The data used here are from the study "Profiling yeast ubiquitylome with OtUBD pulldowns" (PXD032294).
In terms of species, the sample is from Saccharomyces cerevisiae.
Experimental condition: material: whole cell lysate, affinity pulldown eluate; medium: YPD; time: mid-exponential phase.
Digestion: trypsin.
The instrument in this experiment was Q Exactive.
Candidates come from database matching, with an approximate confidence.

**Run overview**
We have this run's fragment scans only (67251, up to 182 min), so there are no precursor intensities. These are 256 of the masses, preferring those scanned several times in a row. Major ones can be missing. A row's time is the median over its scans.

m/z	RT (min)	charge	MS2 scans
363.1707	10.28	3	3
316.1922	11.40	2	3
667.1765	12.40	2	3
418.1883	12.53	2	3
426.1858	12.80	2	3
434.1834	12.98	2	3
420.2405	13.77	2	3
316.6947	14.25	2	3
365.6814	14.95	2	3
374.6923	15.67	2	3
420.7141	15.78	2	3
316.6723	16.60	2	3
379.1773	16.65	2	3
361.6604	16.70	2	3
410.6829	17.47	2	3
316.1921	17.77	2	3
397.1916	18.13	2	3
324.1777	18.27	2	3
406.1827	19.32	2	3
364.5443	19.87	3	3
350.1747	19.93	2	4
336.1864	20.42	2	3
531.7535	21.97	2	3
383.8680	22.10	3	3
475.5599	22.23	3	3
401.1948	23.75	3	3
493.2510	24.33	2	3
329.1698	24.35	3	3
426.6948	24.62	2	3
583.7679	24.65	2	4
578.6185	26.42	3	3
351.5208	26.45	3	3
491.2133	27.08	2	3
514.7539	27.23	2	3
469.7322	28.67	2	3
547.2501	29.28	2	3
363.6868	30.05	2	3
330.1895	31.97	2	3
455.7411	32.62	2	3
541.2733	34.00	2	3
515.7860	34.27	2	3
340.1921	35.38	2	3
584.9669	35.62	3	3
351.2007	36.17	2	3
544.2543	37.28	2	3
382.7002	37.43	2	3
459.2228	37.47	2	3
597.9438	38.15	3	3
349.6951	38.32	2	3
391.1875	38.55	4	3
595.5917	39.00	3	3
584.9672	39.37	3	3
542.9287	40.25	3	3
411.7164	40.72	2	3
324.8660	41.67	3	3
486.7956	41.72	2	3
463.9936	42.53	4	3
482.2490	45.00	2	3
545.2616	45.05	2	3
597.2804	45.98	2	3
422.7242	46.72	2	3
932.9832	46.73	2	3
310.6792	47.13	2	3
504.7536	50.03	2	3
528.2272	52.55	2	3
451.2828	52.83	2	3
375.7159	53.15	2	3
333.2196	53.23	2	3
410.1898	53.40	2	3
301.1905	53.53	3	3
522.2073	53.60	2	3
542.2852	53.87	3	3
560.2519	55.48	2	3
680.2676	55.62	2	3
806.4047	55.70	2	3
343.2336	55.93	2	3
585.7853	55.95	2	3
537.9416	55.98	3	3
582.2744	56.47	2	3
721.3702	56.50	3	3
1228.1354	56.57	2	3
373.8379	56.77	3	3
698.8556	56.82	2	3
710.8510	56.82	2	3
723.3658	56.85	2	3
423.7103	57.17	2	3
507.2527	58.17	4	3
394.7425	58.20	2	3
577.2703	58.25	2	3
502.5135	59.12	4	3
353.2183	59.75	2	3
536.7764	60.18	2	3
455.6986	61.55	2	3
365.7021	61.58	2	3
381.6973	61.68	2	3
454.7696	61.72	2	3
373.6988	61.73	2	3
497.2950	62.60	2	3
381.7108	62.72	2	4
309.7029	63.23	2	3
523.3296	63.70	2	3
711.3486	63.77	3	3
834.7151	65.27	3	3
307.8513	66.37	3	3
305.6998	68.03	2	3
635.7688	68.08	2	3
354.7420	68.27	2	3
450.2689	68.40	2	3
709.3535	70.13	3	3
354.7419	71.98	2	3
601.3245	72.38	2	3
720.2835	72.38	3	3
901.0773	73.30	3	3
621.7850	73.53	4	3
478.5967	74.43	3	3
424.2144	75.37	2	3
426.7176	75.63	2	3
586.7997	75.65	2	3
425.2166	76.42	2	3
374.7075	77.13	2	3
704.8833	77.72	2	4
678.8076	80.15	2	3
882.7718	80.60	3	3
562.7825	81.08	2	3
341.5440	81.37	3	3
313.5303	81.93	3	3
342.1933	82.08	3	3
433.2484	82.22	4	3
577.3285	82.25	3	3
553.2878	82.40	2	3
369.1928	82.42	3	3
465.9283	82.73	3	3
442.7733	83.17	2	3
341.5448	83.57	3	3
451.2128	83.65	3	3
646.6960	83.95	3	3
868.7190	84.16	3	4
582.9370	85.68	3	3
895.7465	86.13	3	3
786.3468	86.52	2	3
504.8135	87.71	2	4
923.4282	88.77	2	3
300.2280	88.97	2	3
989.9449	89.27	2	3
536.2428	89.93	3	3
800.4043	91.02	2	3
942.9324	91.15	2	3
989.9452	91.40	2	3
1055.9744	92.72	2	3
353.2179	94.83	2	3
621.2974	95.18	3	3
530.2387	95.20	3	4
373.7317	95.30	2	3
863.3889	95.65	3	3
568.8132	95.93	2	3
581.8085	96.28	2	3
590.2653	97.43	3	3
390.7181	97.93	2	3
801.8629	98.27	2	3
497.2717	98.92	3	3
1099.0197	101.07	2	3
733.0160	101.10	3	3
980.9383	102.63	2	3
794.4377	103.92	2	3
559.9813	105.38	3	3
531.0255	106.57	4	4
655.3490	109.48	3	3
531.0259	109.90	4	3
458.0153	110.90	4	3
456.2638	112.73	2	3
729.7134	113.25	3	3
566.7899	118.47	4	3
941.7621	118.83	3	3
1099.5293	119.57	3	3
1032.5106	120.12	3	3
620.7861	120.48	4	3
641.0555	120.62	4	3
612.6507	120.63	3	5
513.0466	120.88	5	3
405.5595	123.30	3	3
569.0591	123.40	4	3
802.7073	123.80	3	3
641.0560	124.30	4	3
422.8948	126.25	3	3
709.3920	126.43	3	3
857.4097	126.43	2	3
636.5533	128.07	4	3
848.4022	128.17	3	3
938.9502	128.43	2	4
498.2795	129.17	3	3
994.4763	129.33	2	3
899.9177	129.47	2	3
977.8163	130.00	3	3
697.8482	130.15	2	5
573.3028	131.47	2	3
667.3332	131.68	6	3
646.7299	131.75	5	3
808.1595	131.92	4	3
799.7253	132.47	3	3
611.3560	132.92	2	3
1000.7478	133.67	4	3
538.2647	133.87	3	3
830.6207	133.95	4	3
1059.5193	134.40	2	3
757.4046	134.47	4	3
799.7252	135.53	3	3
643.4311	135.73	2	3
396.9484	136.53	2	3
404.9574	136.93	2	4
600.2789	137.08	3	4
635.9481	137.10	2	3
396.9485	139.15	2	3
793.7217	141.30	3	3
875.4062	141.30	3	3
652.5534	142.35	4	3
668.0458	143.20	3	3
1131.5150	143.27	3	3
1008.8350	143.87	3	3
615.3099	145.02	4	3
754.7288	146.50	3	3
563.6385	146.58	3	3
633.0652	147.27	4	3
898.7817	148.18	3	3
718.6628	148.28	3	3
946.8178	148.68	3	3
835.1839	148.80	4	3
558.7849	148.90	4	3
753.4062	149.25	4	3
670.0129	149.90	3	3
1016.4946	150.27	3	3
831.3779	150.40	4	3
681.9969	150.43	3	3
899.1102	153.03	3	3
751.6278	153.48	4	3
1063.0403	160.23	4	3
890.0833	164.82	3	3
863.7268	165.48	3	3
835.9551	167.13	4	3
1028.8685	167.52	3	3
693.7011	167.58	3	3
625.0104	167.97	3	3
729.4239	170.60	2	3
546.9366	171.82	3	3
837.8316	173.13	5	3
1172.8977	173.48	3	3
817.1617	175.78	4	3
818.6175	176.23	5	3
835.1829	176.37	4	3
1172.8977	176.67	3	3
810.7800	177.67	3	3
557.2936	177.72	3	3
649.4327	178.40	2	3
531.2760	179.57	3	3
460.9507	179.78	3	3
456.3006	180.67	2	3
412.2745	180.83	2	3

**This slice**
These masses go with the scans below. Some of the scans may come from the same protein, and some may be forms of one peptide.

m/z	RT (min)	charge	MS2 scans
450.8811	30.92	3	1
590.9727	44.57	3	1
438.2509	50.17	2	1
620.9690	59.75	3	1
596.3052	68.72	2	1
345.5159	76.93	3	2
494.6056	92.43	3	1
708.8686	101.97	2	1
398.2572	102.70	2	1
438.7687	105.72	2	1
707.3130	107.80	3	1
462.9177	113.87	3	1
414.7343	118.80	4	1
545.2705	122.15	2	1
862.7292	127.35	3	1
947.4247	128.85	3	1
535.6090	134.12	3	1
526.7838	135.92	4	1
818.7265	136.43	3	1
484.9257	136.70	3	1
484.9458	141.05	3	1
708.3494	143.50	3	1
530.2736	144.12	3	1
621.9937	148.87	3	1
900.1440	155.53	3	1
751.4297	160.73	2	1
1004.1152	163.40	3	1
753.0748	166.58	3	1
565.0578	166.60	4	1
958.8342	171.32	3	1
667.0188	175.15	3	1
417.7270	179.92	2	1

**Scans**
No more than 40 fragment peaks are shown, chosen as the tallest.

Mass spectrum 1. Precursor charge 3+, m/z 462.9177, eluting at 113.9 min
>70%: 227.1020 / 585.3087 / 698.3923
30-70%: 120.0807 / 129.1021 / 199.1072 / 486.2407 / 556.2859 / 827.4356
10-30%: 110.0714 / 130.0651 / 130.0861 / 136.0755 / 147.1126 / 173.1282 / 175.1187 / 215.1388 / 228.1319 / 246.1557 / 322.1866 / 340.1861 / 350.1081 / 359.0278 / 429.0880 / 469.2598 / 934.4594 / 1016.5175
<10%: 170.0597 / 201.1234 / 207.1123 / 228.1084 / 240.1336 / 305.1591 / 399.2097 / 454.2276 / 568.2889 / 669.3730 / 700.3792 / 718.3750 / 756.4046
Assignment: LEKPYSISFFR
Assignment confidence: high, 99%
From: E3 ubiquitin-protein ligase UBR1 (UBR1, P19812)
Assignments:
  175.1187 y1 +R
  322.1866 y2 +F
  469.2598 y3 +F
  556.2859 y4 +S
  669.3730 y5 +I
  756.4046 y6 +S
  1016.5175 y8 +PY
  718.3750 b6
  305.1591 y2-NH3
  215.1388 a2
  120.0807 immonium F
  136.0755 immonium Y

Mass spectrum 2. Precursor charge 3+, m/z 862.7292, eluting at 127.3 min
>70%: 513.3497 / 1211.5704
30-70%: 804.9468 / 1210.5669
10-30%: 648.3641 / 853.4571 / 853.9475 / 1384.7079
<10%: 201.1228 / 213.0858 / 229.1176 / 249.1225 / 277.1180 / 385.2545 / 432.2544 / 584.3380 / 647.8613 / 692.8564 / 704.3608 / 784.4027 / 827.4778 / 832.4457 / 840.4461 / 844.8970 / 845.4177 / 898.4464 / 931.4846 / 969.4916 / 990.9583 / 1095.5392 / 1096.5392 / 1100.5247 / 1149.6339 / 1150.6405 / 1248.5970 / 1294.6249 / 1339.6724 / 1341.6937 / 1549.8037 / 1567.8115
Assignment: FETDLYESATSELMANHSVQTGR
Assignment confidence: fairly high, 90%
From: Y' element ATP-dependent helicase protein 1 copy 6 (YRF1-6, P53819) (or a close relative)
Assignments:
  784.4027 y7
  898.4464 y8 +N
  969.4916 y9 +A
  1100.5247 y10 +M
  844.8970 y16²⁺
  990.9583 y18²⁺ +YE
  277.1180 b2 +FE
  249.1225 a2

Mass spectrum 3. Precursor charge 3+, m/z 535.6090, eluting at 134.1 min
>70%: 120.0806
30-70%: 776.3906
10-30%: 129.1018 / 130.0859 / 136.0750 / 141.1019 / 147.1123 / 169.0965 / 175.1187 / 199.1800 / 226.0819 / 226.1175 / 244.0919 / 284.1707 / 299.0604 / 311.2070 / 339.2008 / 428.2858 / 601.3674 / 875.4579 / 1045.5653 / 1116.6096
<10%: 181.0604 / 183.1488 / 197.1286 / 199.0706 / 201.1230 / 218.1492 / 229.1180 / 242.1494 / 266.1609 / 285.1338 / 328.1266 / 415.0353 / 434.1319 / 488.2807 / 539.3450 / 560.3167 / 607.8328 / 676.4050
Assignment: HFC(mmts)PSTPIM(ox)LVGLK
Assignment confidence: medium, 65%
Alternatives: another sequence or form (very low, 35%)
From: GTP-binding protein RHO4 (RHO4, Q00246), if the peptide is right
Assignments:
  147.1123 y1 +K
  676.4050 y6
  285.1338 b2 +HF
  434.1319 b3 +C(mmts)
  129.1018 y1-H2O
  130.0859 y1-NH3
  120.0806 immonium F

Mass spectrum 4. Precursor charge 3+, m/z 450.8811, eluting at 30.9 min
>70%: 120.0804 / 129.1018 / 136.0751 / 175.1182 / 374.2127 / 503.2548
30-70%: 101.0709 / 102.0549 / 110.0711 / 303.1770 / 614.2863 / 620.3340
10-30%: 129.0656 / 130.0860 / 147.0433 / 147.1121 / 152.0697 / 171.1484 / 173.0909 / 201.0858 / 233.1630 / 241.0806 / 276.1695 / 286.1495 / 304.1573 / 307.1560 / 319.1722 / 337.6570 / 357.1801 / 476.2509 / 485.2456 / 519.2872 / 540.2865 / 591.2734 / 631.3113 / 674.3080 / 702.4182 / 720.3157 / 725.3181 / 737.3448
Assignment: FKAEDEQEAQR
Assignment confidence: high, 98%
From: Heat shock protein SSA4 (SSA4, P22202)
Assignments:
  175.1182 y1 +R
  303.1770 y2 +Q
  374.2127 y3 +A
  503.2548 y4 +E
  631.3113 y5 +Q
  276.1695 b2 +FK
  476.2509 b4 +AE
  591.2734 b5 +D
  720.3157 b6 +E
  286.1495 y2-NH3
  485.2456 y4-H2O
  614.2863 y5-NH3
  307.1560 y5-H2O²⁺
  173.0909 int. AE-CO
  201.0858 int. AE
  101.0709 immonium Q
  102.0549 immonium E
  120.0804 immonium F

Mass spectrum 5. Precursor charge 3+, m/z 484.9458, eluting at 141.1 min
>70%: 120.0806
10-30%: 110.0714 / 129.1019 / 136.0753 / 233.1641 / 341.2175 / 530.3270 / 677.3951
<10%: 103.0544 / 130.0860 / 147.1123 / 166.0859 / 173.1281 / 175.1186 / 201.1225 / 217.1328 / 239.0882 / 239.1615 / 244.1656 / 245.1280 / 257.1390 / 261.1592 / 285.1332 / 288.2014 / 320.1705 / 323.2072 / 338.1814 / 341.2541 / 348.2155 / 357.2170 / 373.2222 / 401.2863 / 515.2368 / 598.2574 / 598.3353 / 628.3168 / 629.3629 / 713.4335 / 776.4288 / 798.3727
Assignment: KVISNSFFELLR
Assignment confidence: high, 99%
From: Nucleolar pre-ribosomal-associated protein 1 (URB1, P34241)
Assignments:
  175.1186 y1 +R
  288.2014 y2 +L
  401.2863 y3 +L
  530.3270 y4 +E
  677.3951 y5 +F
  341.2541 b3 +KVI
  629.3629 b6 +SNS
  776.4288 b7 +F
  173.1281 int. IS-CO
  201.1225 int. IS
  120.0806 immonium F

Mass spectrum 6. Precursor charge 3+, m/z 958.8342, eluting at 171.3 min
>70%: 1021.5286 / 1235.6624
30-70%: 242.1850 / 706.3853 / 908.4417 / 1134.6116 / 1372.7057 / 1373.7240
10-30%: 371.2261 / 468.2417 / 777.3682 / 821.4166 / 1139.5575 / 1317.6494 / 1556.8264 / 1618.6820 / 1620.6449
Assignment: LKENIDEVFETAIHTLLSDSLYAPR
Assignment confidence: fairly high, 90%
From: GTP-binding protein RHO4 (RHO4, Q00246)
Assignments:
  706.3853 y6
  821.4166 y7 +D
  908.4417 y8 +S
  1021.5286 y9 +L
  1134.6116 y10 +L
  1235.6624 y11 +T
  1372.7057 y12 +H
  1556.8264 y14 +AI
  242.1850 b2 +LK
  371.2261 b3 +E
  468.2417 b4-NH3

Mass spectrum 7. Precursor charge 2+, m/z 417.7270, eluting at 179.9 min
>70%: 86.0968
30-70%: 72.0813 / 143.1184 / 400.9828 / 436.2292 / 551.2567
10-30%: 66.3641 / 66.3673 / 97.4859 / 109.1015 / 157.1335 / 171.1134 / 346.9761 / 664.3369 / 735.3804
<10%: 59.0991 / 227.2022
Assignment: unassigned

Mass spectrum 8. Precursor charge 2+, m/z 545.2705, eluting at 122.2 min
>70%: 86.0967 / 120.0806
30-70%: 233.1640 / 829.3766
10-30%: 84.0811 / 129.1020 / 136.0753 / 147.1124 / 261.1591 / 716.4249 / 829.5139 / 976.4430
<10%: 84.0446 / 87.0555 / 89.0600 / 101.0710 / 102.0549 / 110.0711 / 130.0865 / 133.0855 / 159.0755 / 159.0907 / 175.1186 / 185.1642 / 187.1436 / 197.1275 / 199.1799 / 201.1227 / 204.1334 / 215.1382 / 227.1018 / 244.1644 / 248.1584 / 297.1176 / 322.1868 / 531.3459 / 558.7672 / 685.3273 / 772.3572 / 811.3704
Assignment: LFGSSFEFR
Assignment confidence: high, 99%
From: Y' element ATP-dependent helicase protein 1 copy 6 (YRF1-6, P53819) (or a close relative)
Assignments:
  175.1186 y1 +R
  322.1868 y2 +F
  685.3273 y5 +SFE
  772.3572 y6 +S
  829.3766 y7 +G
  976.4430 y8 +F
  261.1591 b2 +LF
  811.3704 y7-H2O
  233.1640 a2
  84.0446 immonium E-H2O
  86.0967 immonium L/I
  102.0549 immonium E
  120.0806 immonium F

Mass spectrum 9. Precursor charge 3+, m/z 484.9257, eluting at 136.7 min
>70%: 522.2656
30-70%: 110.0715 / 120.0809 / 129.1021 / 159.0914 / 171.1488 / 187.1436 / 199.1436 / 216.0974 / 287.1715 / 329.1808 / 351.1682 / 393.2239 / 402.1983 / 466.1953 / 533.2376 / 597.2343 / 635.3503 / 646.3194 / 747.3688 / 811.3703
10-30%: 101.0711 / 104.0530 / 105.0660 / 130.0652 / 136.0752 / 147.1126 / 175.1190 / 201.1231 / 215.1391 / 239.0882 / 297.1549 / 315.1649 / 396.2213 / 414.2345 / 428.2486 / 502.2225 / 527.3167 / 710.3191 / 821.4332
Assignment: FKDLQWLEFAR
Assignment confidence: high, 99%
From: Mediator of RNA polymerase II transcription subunit 16 (SIN4, P32259)
Assignments:
  175.1190 y1 +R
  393.2239 y3 +FA
  522.2656 y4 +E
  635.3503 y5 +L
  821.4332 y6 +W
  101.0711 immonium Q
  120.0809 immonium F
  159.0914 immonium W

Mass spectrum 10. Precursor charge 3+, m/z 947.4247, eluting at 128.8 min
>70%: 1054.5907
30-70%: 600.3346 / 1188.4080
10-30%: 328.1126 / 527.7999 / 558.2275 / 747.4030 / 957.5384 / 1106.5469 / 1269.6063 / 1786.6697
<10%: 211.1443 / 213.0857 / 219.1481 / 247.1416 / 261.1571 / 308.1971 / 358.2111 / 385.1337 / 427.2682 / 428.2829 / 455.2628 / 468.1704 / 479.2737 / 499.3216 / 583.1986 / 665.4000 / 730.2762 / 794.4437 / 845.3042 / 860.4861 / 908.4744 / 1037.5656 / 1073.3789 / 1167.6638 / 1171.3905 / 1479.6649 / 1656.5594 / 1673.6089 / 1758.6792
Assignment: GRNDDGDDNNDPDDGTLPPLFPIENK
Assignment confidence: fairly high, 90%
From: Protein interacting with Hsp90 1 (PIH1, P38768)
Assignments:
  261.1571 y2 +NK
  600.3346 y5 +PIE
  747.4030 y6 +F
  860.4861 y7 +L
  957.5384 y8 +P
  479.2737 y8²⁺
  1054.5907 y9 +P
  527.7999 y9²⁺
  1167.6638 y10 +L
  558.2275 b5
  730.2762 b7 +GD
  845.3042 b8 +D
  1073.3789 b10 +NN
  1188.4080 b11 +D
  1673.6089 b16
  1786.6697 b17 +L
  1037.5656 y9-NH3
  1171.3905 b11-NH3
  1656.5594 b16-NH3
  1758.6792 a17
  211.1443 int. LP
  213.0857 int. DP
  308.1971 int. LPP
  328.1126 int. DPD
  358.2111 int. PLF
  385.1337 int. PDDG
  455.2628 int. PPLF
  665.4000 int. PPLFPI

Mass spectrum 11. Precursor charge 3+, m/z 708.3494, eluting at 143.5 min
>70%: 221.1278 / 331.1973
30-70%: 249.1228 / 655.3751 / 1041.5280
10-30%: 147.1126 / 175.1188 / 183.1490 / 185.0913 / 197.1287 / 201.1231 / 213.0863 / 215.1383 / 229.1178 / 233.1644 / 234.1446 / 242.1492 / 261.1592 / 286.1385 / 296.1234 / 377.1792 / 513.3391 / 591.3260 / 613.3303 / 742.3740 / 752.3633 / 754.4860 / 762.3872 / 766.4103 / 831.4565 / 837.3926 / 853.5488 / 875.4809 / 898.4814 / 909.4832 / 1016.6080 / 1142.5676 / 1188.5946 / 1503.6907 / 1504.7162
Assignment: FLTFVEDEPDFQGGPIPSK
Assignment confidence: fairly high, 90%
From: Y' element ATP-dependent helicase protein 1 copy 6 (YRF1-6, P53819) (or a close relative)
Assignments:
  147.1126 y1 +K
  234.1446 y2 +S
  331.1973 y3 +P
  655.3751 y7
  261.1592 b2 +FL
  766.4103 y8-NH3
  233.1644 a2

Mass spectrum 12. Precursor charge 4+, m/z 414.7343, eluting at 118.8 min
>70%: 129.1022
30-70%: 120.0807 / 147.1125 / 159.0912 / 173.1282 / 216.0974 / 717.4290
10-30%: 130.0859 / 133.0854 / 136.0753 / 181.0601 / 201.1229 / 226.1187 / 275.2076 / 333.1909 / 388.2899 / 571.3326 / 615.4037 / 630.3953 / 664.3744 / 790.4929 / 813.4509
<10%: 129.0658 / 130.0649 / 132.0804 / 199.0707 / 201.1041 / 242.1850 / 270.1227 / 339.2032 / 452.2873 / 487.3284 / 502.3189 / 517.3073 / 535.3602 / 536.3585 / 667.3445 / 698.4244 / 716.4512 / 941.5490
Assignment: LSQWSLKDYFLKK
Assignment confidence: high, 99%
From: Alpha-soluble NSF attachment protein (SEC17, P32602)
Assignments:
  147.1125 y1 +K
  275.2076 y2 +K
  388.2899 y3 +L
  535.3602 y4 +F
  698.4244 y5 +Y
  813.4509 y6 +D
  941.5490 y7 +K
  571.3326 y9²⁺ +SL
  664.3744 y10²⁺ +W
  201.1229 b2 +LS
  129.1022 y1-H2O
  130.0859 y1-NH3
  173.1282 a2
  216.0974 int. SQ
  242.1850 int. LK
  120.0807 immonium F
  136.0753 immonium Y
  159.0912 immonium W

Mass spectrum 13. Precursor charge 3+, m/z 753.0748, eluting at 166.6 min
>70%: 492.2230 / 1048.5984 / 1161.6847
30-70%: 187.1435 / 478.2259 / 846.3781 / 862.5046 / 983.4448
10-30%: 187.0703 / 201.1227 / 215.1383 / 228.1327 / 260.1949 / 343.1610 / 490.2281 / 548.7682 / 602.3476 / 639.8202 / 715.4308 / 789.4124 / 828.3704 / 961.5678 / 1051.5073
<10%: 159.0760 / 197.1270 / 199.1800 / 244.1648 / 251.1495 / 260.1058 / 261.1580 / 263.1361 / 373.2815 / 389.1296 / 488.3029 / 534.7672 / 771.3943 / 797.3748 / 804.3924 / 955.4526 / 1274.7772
Assignment: ADSDKLSEHILSVFINDILK
Assignment confidence: high, 99%
From: Nucleolar pre-ribosomal-associated protein 1 (URB1, P34241)
Assignments:
  260.1949 y2 +LK
  373.2815 y3 +I
  187.1435 y3²⁺
  488.3029 y4 +D
  602.3476 y5 +N
  715.4308 y6 +I
  862.5046 y7 +F
  961.5678 y8 +V
  1048.5984 y9 +S
  1161.6847 y10 +L
  1274.7772 y11 +I
  187.0703 b2 +AD
  389.1296 b4 +SD
  846.3781 b8
  983.4448 b9 +H
  492.2230 b9²⁺
  548.7682 b10²⁺ +I
  828.3704 b8-H2O
  639.8202 b12-H2O²⁺
  159.0760 a2
  201.1227 int. LS
  228.1327 int. IN
  251.1495 int. HI
  261.1580 int. FI
  343.1610 int. IND
  490.2281 int. FIND

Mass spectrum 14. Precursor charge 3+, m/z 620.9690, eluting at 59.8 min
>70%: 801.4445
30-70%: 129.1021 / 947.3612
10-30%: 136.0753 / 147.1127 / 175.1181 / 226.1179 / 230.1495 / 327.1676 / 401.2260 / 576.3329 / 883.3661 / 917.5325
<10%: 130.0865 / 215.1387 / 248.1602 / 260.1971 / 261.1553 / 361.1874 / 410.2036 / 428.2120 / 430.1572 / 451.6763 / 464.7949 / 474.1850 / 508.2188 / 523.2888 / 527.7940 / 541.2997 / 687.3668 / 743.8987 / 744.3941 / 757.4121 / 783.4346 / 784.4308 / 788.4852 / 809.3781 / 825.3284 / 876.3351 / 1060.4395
Assignment: FENHM(ox)SNALPQTTINK
Assignment confidence: fairly high, 90%
From: Diphthine--ammonia ligase (DPH6, Q12429)
Assignments:
  147.1127 y1 +K
  261.1553 y2 +N
  576.3329 y5 +TTI
  801.4445 y7 +PQ
  401.2260 y7²⁺
  876.3351 b7
  947.3612 b8 +A
  474.1850 b8²⁺
  1060.4395 b9 +L
  129.1021 y1-H2O
  130.0865 y1-NH3
  687.3668 y6-NH3
  783.4346 y7-H2O
  541.2997 y10-H2O²⁺
  430.1572 b7-NH3²⁺
  883.3661 b8-CH4SO
  215.1387 int. TI
  226.1179 int. PQ
  327.1676 int. PQT
  428.2120 int. PQTT

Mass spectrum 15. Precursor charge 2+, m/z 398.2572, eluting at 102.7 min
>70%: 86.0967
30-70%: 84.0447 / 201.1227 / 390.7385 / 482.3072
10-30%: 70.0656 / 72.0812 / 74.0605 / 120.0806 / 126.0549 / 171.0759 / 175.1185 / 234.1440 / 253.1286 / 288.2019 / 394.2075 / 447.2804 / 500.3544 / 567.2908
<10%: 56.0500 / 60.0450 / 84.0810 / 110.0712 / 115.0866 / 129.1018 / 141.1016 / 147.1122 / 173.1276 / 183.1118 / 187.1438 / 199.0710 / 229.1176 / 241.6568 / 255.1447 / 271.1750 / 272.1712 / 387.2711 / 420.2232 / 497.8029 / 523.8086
Assignment: LSIPLPR
Assignment confidence: fairly high, 90%
From: Protein interacting with Hsp90 1 (PIH1, P38768)
Assignments:
  175.1185 y1 +R
  272.1712 y2 +P
  482.3072 y4 +PL
  241.6568 y4²⁺
  201.1227 b2 +LS
  255.1447 y2-NH3
  183.1118 b2-H2O
  173.1276 a2
  60.0450 immonium S
  70.0656 immonium P
  86.0967 immonium L/I

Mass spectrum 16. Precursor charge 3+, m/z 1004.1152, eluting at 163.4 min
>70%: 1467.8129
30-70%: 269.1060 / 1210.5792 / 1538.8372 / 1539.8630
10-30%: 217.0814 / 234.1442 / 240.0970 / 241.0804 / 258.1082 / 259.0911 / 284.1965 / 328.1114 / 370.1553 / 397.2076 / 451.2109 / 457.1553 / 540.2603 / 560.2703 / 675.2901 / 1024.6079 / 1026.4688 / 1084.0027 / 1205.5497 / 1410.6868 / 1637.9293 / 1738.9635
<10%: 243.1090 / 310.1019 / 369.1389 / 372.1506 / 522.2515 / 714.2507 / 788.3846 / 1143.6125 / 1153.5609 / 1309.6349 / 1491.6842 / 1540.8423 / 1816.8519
Assignment: ESEEQELDSFMFQTVGHDLIDYYSK
Assignment confidence: fairly high, 90%
From: Diphthine--ammonia ligase (DPH6, Q12429)
Assignments:
  234.1442 y2 +SK
  397.2076 y3 +Y
  560.2703 y4 +Y
  675.2901 y5 +D
  788.3846 y6 +I
  1210.5792 y10
  1309.6349 y11 +V
  1410.6868 y12 +T
  1816.8519 y15 +MFQ
  217.0814 b2 +ES
  328.1114 b3-H2O
  457.1553 b4-H2O
  714.2507 b6-H2O

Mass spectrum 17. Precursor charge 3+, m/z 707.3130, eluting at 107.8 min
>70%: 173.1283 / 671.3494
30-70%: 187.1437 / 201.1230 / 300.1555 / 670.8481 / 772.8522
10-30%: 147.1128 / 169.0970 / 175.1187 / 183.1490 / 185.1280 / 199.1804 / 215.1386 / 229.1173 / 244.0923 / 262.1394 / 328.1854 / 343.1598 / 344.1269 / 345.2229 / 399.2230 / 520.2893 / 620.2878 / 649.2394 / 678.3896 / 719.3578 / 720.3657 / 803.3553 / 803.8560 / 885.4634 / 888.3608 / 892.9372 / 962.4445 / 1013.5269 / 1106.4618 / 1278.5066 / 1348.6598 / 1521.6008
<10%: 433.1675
Assignment: SLIDAVNEGDSEQLSEHC(mmts)K
Assignment confidence: fairly high, 90%
From: Alpha-soluble NSF attachment protein (SEC17, P32602)
Assignments:
  147.1128 y1 +K
  433.1675 y3 +HC(mmts)
  649.2394 y5 +SE
  1106.4618 y9
  1278.5066 y11 +GD
  1521.6008 y13 +NE
  201.1230 b2 +SL
  173.1283 a2
  300.1555 int. IDA
  343.1598 int. VNE
  399.2230 int. IDAV

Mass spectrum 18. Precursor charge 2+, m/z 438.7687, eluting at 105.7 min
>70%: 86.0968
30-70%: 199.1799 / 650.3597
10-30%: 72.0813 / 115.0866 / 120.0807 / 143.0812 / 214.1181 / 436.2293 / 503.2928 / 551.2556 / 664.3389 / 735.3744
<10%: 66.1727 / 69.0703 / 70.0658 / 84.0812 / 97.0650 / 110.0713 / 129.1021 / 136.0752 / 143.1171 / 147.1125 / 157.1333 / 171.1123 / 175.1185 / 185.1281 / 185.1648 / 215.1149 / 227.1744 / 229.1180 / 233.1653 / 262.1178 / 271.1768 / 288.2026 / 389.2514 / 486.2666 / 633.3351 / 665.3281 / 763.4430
Assignment: LLFNTLR
Assignment confidence: high, 99%
From: Nucleolar pre-ribosomal-associated protein 1 (URB1, P34241)
Assignments:
  175.1185 y1 +R
  288.2026 y2 +L
  389.2514 y3 +T
  503.2928 y4 +N
  650.3597 y5 +F
  763.4430 y6 +L
  227.1744 b2 +LL
  271.1768 y2-NH3
  486.2666 y4-NH3
  633.3351 y5-NH3
  199.1799 a2
  262.1178 int. FN
  86.0968 immonium L/I
  120.0807 immonium F

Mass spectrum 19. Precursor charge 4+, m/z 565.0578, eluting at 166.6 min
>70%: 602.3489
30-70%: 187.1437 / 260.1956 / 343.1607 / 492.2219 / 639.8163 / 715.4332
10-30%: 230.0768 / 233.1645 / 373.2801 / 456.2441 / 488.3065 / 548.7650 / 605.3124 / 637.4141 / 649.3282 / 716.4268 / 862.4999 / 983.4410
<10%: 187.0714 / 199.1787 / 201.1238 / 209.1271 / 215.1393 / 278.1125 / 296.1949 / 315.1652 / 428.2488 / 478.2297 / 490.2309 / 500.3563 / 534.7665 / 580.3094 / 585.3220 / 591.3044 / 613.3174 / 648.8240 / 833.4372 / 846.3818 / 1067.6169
The same neutral mass as scan 13, at another charge and at about the same time. Recurring here: scan 13's b10²⁺, y2, y3, y3²⁺, y4, y5, y6 and y7.
Assignment: ADSDKLSEHILSVFINDILK
Assignment confidence: high, 99%
From: Nucleolar pre-ribosomal-associated protein 1 (URB1, P34241)
Assignments:
  260.1956 y2 +LK
  373.2801 y3 +I
  187.1437 y3²⁺
  488.3065 y4 +D
  602.3489 y5 +N
  715.4332 y6 +I
  862.4999 y7 +F
  187.0714 b2 +AD
  846.3818 b8
  983.4410 b9 +H
  492.2219 b9²⁺
  548.7650 b10²⁺ +I
  605.3124 b11²⁺ +L
  648.8240 b12²⁺ +S
  585.3220 y5-NH3
  639.8163 b12-H2O²⁺
  201.1238 int. LS
  230.0768 int. ND
  343.1607 int. IND
  456.2441 int. INDI
  490.2309 int. FIND

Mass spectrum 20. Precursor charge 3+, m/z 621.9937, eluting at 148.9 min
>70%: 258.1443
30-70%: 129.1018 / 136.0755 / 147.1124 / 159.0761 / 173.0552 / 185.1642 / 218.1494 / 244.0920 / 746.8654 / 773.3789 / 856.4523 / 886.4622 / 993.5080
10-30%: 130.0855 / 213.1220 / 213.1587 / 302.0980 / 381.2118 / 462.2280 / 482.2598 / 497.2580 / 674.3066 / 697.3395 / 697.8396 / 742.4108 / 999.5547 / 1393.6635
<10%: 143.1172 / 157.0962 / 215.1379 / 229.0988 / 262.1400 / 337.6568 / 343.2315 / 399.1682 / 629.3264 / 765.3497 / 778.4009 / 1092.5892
Assignment: unassigned

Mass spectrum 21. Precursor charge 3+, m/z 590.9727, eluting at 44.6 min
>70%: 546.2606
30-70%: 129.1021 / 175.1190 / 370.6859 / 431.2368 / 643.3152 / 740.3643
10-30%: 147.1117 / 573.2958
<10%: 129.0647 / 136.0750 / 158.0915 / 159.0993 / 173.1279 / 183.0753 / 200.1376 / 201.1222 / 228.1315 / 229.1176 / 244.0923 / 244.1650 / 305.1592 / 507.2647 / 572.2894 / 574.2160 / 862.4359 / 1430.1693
Assignment: none found

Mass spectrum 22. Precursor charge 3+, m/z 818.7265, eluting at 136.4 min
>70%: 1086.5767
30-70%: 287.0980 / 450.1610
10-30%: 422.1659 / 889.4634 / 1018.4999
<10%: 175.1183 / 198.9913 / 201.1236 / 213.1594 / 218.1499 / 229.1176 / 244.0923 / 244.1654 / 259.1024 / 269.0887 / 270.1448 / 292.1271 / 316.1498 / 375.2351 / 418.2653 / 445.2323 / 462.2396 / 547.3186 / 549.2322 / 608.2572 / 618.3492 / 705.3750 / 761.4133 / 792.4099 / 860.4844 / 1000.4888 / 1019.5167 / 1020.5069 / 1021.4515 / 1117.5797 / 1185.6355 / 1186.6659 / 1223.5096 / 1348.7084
Assignment: SDLYEADNLSDLVEPSSAESLAK via the M+1 peak
Assignment confidence: high, 99%
From: GTP-binding protein RHO4 (RHO4, Q00246)
Assignments:
  218.1499 y2 +AK
  418.2653 y4 +SL
  547.3186 y5 +E
  618.3492 y6 +A
  705.3750 y7 +S
  792.4099 y8 +S
  889.4634 y9 +P
  445.2323 y9²⁺
  1018.4999 y10 +E
  1117.5797 y11 +V
  316.1498 b3 +SDL
  608.2572 b5 +YE
  1021.4515 b9
  1223.5096 b11 +SD
  201.1236 y2-NH3
  1000.4888 y10-H2O

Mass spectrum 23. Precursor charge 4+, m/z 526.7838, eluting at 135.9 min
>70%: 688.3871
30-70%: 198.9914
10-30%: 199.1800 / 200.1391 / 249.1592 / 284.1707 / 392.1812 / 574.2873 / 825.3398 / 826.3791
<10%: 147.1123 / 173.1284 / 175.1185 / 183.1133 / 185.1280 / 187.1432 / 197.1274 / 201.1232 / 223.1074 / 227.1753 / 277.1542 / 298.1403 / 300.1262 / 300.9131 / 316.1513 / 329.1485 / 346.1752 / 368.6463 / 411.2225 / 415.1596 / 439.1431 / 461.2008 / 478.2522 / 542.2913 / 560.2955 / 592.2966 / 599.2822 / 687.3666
Assignment: YIDLSILADGNQIPLGHHK
Assignment confidence: fairly high, 90%
From: E3 ubiquitin-protein ligase UBR1 (UBR1, P19812)
Assignments:
  147.1123 y1 +K
  284.1707 y2 +H
  478.2522 y4 +GH
  688.3871 y6 +PL
  277.1542 b2 +YI
  392.1812 b3 +D
  592.2966 b5 +LS
  542.2913 y10-NH3²⁺
  574.2873 b5-H2O
  687.3666 b6-H2O
  249.1592 a2
  173.1284 int. LS-CO
  183.1133 int. LS-H2O
  185.1280 int. LA
  199.1800 int. IL-CO
  201.1232 int. LS
  227.1753 int. IL
  298.1403 int. DLS-H2O
  316.1513 int. DLS
  415.1596 int. DGNQ

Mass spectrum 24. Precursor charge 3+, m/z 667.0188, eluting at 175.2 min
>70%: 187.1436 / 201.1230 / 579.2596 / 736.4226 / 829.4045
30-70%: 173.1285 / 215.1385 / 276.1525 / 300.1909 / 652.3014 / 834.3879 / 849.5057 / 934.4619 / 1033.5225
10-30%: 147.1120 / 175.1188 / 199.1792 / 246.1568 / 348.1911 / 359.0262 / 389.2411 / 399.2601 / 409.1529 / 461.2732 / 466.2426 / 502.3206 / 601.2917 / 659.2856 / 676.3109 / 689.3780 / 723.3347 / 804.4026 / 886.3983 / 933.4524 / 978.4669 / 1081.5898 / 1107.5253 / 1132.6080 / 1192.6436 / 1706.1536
Assignment: VAFM(ox)NPLQTMLSFLIEK via the M+1 peak
Assignment confidence: high, 98%
From: E3 ubiquitin-protein ligase UBR1 (UBR1, P19812)
Assignments:
  147.1120 y1 +K
  276.1525 y2 +E
  389.2411 y3 +I
  502.3206 y4 +L
  736.4226 y6 +SF
  849.5057 y7 +L
  1081.5898 y9 +TM
  579.2596 b5
  676.3109 b6 +P
  1192.6436 y10-NH3
  659.2856 b6-NH3
  348.1911 int. LSF
  409.1529 int. FM(ox)N
  461.2732 int. LSFL

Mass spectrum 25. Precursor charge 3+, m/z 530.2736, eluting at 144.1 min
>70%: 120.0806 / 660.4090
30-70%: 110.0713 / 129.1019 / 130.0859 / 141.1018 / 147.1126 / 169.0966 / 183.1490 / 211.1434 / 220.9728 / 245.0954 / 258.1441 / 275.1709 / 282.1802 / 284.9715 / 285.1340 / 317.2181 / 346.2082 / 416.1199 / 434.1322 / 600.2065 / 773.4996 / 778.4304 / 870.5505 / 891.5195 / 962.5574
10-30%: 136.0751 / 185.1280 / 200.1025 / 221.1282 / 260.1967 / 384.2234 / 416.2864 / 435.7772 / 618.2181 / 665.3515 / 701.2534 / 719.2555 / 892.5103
Assignment: HFC(mmts)PSTPIMLVGLK
Assignment confidence: high, 99%
From: GTP-binding protein RHO4 (RHO4, Q00246)
Assignments:
  147.1126 y1 +K
  260.1967 y2 +L
  317.2181 y3 +G
  416.2864 y4 +V
  660.4090 y6 +ML
  773.4996 y7 +I
  870.5505 y8 +P
  435.7772 y8²⁺
  285.1340 b2 +HF
  434.1322 b3 +C(mmts)
  618.2181 b5 +PS
  719.2555 b6 +T
  129.1019 y1-H2O
  130.0859 y1-NH3
  416.1199 b3-H2O
  600.2065 b5-H2O
  701.2534 b6-H2O
  183.1490 int. PI-CO
  211.1434 int. PI
  110.0713 immonium H
  120.0806 immonium F

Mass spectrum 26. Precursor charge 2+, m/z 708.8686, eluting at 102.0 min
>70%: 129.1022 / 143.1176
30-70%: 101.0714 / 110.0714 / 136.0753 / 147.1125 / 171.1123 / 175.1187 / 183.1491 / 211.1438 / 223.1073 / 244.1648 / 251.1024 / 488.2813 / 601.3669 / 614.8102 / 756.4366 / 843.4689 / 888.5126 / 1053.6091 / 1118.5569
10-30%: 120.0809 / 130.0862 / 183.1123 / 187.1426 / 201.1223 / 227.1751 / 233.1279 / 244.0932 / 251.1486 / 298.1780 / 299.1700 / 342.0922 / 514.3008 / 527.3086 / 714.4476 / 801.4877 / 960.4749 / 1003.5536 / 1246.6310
Assignment: GIQDDSSIINNLK
Assignment confidence: high, 99%
From: Conserved oligomeric Golgi complex subunit 6 (COG6, P53959)
Assignments:
  147.1125 y1 +K
  488.2813 y4 +NNL
  601.3669 y5 +I
  714.4476 y6 +I
  801.4877 y7 +S
  888.5126 y8 +S
  1118.5569 y10 +DD
  1246.6310 y11 +Q
  171.1123 b2 +GI
  299.1700 b3 +Q
  129.1022 y1-H2O
  130.0862 y1-NH3
  614.8102 y11-H2O²⁺
  143.1176 a2
  101.0714 immonium Q

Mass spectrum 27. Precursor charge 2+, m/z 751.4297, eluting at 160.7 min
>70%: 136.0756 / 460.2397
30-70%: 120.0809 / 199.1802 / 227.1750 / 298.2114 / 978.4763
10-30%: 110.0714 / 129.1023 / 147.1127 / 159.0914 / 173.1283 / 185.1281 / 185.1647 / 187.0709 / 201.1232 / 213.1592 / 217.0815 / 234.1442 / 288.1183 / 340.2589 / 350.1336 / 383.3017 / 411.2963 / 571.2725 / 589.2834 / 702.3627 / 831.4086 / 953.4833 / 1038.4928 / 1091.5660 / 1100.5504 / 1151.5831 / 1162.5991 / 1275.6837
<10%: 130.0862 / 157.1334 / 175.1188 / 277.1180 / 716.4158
Assignment: LLLALFEIEPESK
Assignment confidence: high, 99%
From: Y' element ATP-dependent helicase protein 1 copy 6 (YRF1-6, P53819) (or a close relative)
Assignments:
  147.1127 y1 +K
  234.1442 y2 +S
  460.2397 y4 +PE
  589.2834 y5 +E
  702.3627 y6 +I
  831.4086 y7 +E
  978.4763 y8 +F
  1091.5660 y9 +L
  1162.5991 y10 +A
  1275.6837 y11 +L
  227.1750 b2 +LL
  340.2589 b3 +L
  411.2963 b4 +A
  129.1023 y1-H2O
  130.0862 y1-NH3
  571.2725 y5-H2O
  199.1802 a2
  383.3017 a4
  157.1334 int. LA-CO
  185.1281 int. LA
  217.0815 int. ES
  277.1180 int. FE
  298.2114 int. LLA
  120.0809 immonium F

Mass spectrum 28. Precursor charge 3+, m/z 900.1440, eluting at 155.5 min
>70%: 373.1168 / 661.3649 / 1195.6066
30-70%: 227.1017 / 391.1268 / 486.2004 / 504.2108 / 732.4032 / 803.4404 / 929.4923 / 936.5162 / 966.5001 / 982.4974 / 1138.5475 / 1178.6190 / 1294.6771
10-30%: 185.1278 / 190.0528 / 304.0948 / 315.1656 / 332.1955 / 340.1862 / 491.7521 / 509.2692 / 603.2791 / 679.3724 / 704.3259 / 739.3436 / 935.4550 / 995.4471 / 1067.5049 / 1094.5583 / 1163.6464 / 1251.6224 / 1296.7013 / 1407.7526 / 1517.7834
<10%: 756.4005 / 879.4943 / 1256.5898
Assignment: SANLRAGHWAAISGAAGGLGSLAVQYAK via the M+1 peak
Assignment confidence: low, 55%
Alternatives: SAN(deam)LRAGHWAAISGAAGGLGSLAVQYAK (very low, 5%); another sequence or form (low, 40%)
The extra dalton could be deamidation or an isotope peak.
From: Alcohol dehydrogenase 2 (ADH2, P00331), if the peptide is right
Assignments, assuming the first:
  509.2692 y4
  679.3724 y6 +AV
  340.1862 y6²⁺
  879.4943 y8 +SL
  936.5162 y9 +G
  1163.6464 y12 +GGL
  1296.7013 y27-H2O²⁺
  1517.7834 b16-NH3

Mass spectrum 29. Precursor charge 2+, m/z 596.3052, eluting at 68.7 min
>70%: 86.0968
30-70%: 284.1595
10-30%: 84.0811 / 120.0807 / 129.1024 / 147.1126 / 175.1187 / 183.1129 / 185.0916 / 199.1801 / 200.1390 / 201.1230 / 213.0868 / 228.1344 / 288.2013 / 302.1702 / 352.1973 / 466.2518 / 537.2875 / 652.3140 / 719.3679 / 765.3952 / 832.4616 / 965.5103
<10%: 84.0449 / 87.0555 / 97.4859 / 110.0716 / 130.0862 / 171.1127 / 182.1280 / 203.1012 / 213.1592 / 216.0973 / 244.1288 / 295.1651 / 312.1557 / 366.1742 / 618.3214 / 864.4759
Assignment: unidentified

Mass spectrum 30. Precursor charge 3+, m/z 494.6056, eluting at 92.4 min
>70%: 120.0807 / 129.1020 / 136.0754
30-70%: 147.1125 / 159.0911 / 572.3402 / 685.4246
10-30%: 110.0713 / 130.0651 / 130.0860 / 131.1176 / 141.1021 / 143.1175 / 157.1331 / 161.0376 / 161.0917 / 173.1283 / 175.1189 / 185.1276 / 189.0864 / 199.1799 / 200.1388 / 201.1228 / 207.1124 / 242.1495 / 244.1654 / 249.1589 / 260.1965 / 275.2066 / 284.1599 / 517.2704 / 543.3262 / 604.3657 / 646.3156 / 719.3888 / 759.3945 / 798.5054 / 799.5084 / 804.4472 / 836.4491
Assignment: LQYLQTMESIKK
Assignment confidence: fairly high, 90%
From: Myosin-4 (MYO4, P32492)
Assignments:
  147.1125 y1 +K
  275.2066 y2 +K
  604.3657 y5 +ESI
  836.4491 y7 +TM
  242.1495 b2 +LQ
  129.1020 y1-H2O
  130.0860 y1-NH3
  136.0754 immonium Y

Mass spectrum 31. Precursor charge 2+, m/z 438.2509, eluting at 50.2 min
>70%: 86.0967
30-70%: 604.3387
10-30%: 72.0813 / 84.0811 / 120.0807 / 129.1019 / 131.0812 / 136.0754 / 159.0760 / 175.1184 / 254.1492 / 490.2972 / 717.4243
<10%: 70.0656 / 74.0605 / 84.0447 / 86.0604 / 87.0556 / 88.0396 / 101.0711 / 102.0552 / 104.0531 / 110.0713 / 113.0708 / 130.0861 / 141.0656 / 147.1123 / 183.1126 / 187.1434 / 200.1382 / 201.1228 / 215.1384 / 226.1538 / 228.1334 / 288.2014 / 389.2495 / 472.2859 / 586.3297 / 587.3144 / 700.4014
Assignment: GTLNTTLR
Assignment confidence: high, 99%
From: Nucleolar pre-ribosomal-associated protein 1 (URB1, P34241)
Assignments:
  175.1184 y1 +R
  288.2014 y2 +L
  389.2495 y3 +T
  490.2972 y4 +T
  604.3387 y5 +N
  717.4243 y6 +L
  159.0760 b2 +GT
  472.2859 y4-H2O
  586.3297 y5-H2O
  587.3144 y5-NH3
  700.4014 y6-NH3
  141.0656 b2-H2O
  254.1492 b3-H2O
  131.0812 a2
  187.1434 int. TL-CO
  200.1382 int. LN-CO
  215.1384 int. TL
  228.1334 int. LN
  74.0605 immonium T
  86.0967 immonium L/I
  87.0556 immonium N

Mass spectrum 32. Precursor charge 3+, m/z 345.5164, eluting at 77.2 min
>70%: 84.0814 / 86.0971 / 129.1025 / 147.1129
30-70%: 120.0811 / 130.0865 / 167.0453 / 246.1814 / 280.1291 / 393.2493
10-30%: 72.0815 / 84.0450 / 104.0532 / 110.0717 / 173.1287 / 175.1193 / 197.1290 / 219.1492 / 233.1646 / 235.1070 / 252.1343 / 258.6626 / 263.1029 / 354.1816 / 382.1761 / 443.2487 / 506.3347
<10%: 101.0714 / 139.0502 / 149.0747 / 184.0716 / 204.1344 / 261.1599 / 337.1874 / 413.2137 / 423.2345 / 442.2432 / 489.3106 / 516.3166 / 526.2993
Assignment: KESDSDLIK
Assignment confidence: low, 60%
Alternatives: another sequence or form (low, 40%)
From: Nucleolar pre-ribosomal-associated protein 1 (URB1, P34241), if the peptide is right
Assignments:
  147.1129 y1 +K
  129.1025 y1-H2O
  130.0865 y1-NH3
  84.0450 immonium E-H2O
  84.0814 immonium K-NH3
  86.0971 immonium L/I

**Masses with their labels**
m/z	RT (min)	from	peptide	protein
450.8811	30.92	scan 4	FKAEDEQEAQR	SSA4
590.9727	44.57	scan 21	unknown	-
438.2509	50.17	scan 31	GTLNTTLR	URB1
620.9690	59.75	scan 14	FENHM(ox)SNALPQTTINK	DPH6
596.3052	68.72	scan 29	unknown	-
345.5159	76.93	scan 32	KESDSDLIK (uncertain)	URB1, if the peptide is right
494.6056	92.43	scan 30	LQYLQTMESIKK	MYO4
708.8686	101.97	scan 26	GIQDDSSIINNLK	COG6
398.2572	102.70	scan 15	LSIPLPR	PIH1
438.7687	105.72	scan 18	LLFNTLR	URB1
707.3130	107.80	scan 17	SLIDAVNEGDSEQLSEHC(mmts)K	SEC17
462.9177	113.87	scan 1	LEKPYSISFFR	UBR1
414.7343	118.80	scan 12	LSQWSLKDYFLKK	SEC17
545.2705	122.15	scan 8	LFGSSFEFR	YRF1-6 (or a close relative)
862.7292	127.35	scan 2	FETDLYESATSELMANHSVQTGR	YRF1-6 (or a close relative)
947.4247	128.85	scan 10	GRNDDGDDNNDPDDGTLPPLFPIENK	PIH1
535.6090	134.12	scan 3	HFC(mmts)PSTPIM(ox)LVGLK (uncertain)	RHO4, if the peptide is right
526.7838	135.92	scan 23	YIDLSILADGNQIPLGHHK	UBR1
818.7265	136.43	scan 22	SDLYEADNLSDLVEPSSAESLAK via the M+1 peak	RHO4
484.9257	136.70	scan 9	FKDLQWLEFAR	SIN4
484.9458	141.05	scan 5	KVISNSFFELLR	URB1
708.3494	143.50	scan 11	FLTFVEDEPDFQGGPIPSK	YRF1-6 (or a close relative)
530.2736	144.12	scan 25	HFC(mmts)PSTPIMLVGLK	RHO4
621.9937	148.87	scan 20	unknown	-
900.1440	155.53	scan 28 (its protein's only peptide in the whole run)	SANLRAGHWAAISGAAGGLGSLAVQYAK via the M+1 peak (uncertain)	ADH2, if the peptide is right (rests on one peptide)
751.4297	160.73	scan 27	LLLALFEIEPESK	YRF1-6 (or a close relative)
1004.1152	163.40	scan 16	ESEEQELDSFMFQTVGHDLIDYYSK	DPH6
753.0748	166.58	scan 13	ADSDKLSEHILSVFINDILK	URB1
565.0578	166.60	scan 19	ADSDKLSEHILSVFINDILK	URB1
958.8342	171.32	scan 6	LKENIDEVFETAIHTLLSDSLYAPR	RHO4
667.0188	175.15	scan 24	VAFM(ox)NPLQTMLSFLIEK via the M+1 peak	UBR1
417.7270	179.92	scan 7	unknown	-

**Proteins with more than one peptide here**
- Scans 1, 23 and 24: 3 peptides of E3 ubiquitin-protein ligase UBR1 (UBR1, P19812). These scans cover residues 455-473, 756-772 and 1423-1433 of its 1950 residues.
- Scans 2, 8, 11 and 27: 4 peptides of Y' element ATP-dependent helicase protein 1 copy 6 (YRF1-6, P53819). These scans cover residues 151-169, 731-753, 843-851 and 1096-1108 of its 1859 residues. Each could also come from a close relative.
- Scans 5, 13, 18, 19 and 31: 4 peptides of Nucleolar pre-ribosomal-associated protein 1 (URB1, P34241). These scans cover residues 230-249, 336-342, 1173-1184 and 1715-1722 of its 1764 residues. Scan 32 may belong here too.
- Scans 6, 22 and 25: 3 peptides of GTP-binding protein RHO4 (RHO4, Q00246). These scans cover residues 173-209 and 223-247 of its 291 residues. Scan 3 may belong here too.
- Scans 10 and 15: 2 peptides of Protein interacting with Hsp90 1 (PIH1, P38768). These scans cover residues 203-228 and 314-320 of its 344 residues.
- Scans 12 and 17: 2 peptides of Alpha-soluble NSF attachment protein (SEC17, P32602). These scans cover residues 193-205 and 243-261 of its 292 residues.
- Scans 14 and 16: 2 peptides of Diphthine--ammonia ligase (DPH6, Q12429). These scans cover residues 37-61 and 302-317 of its 685 residues.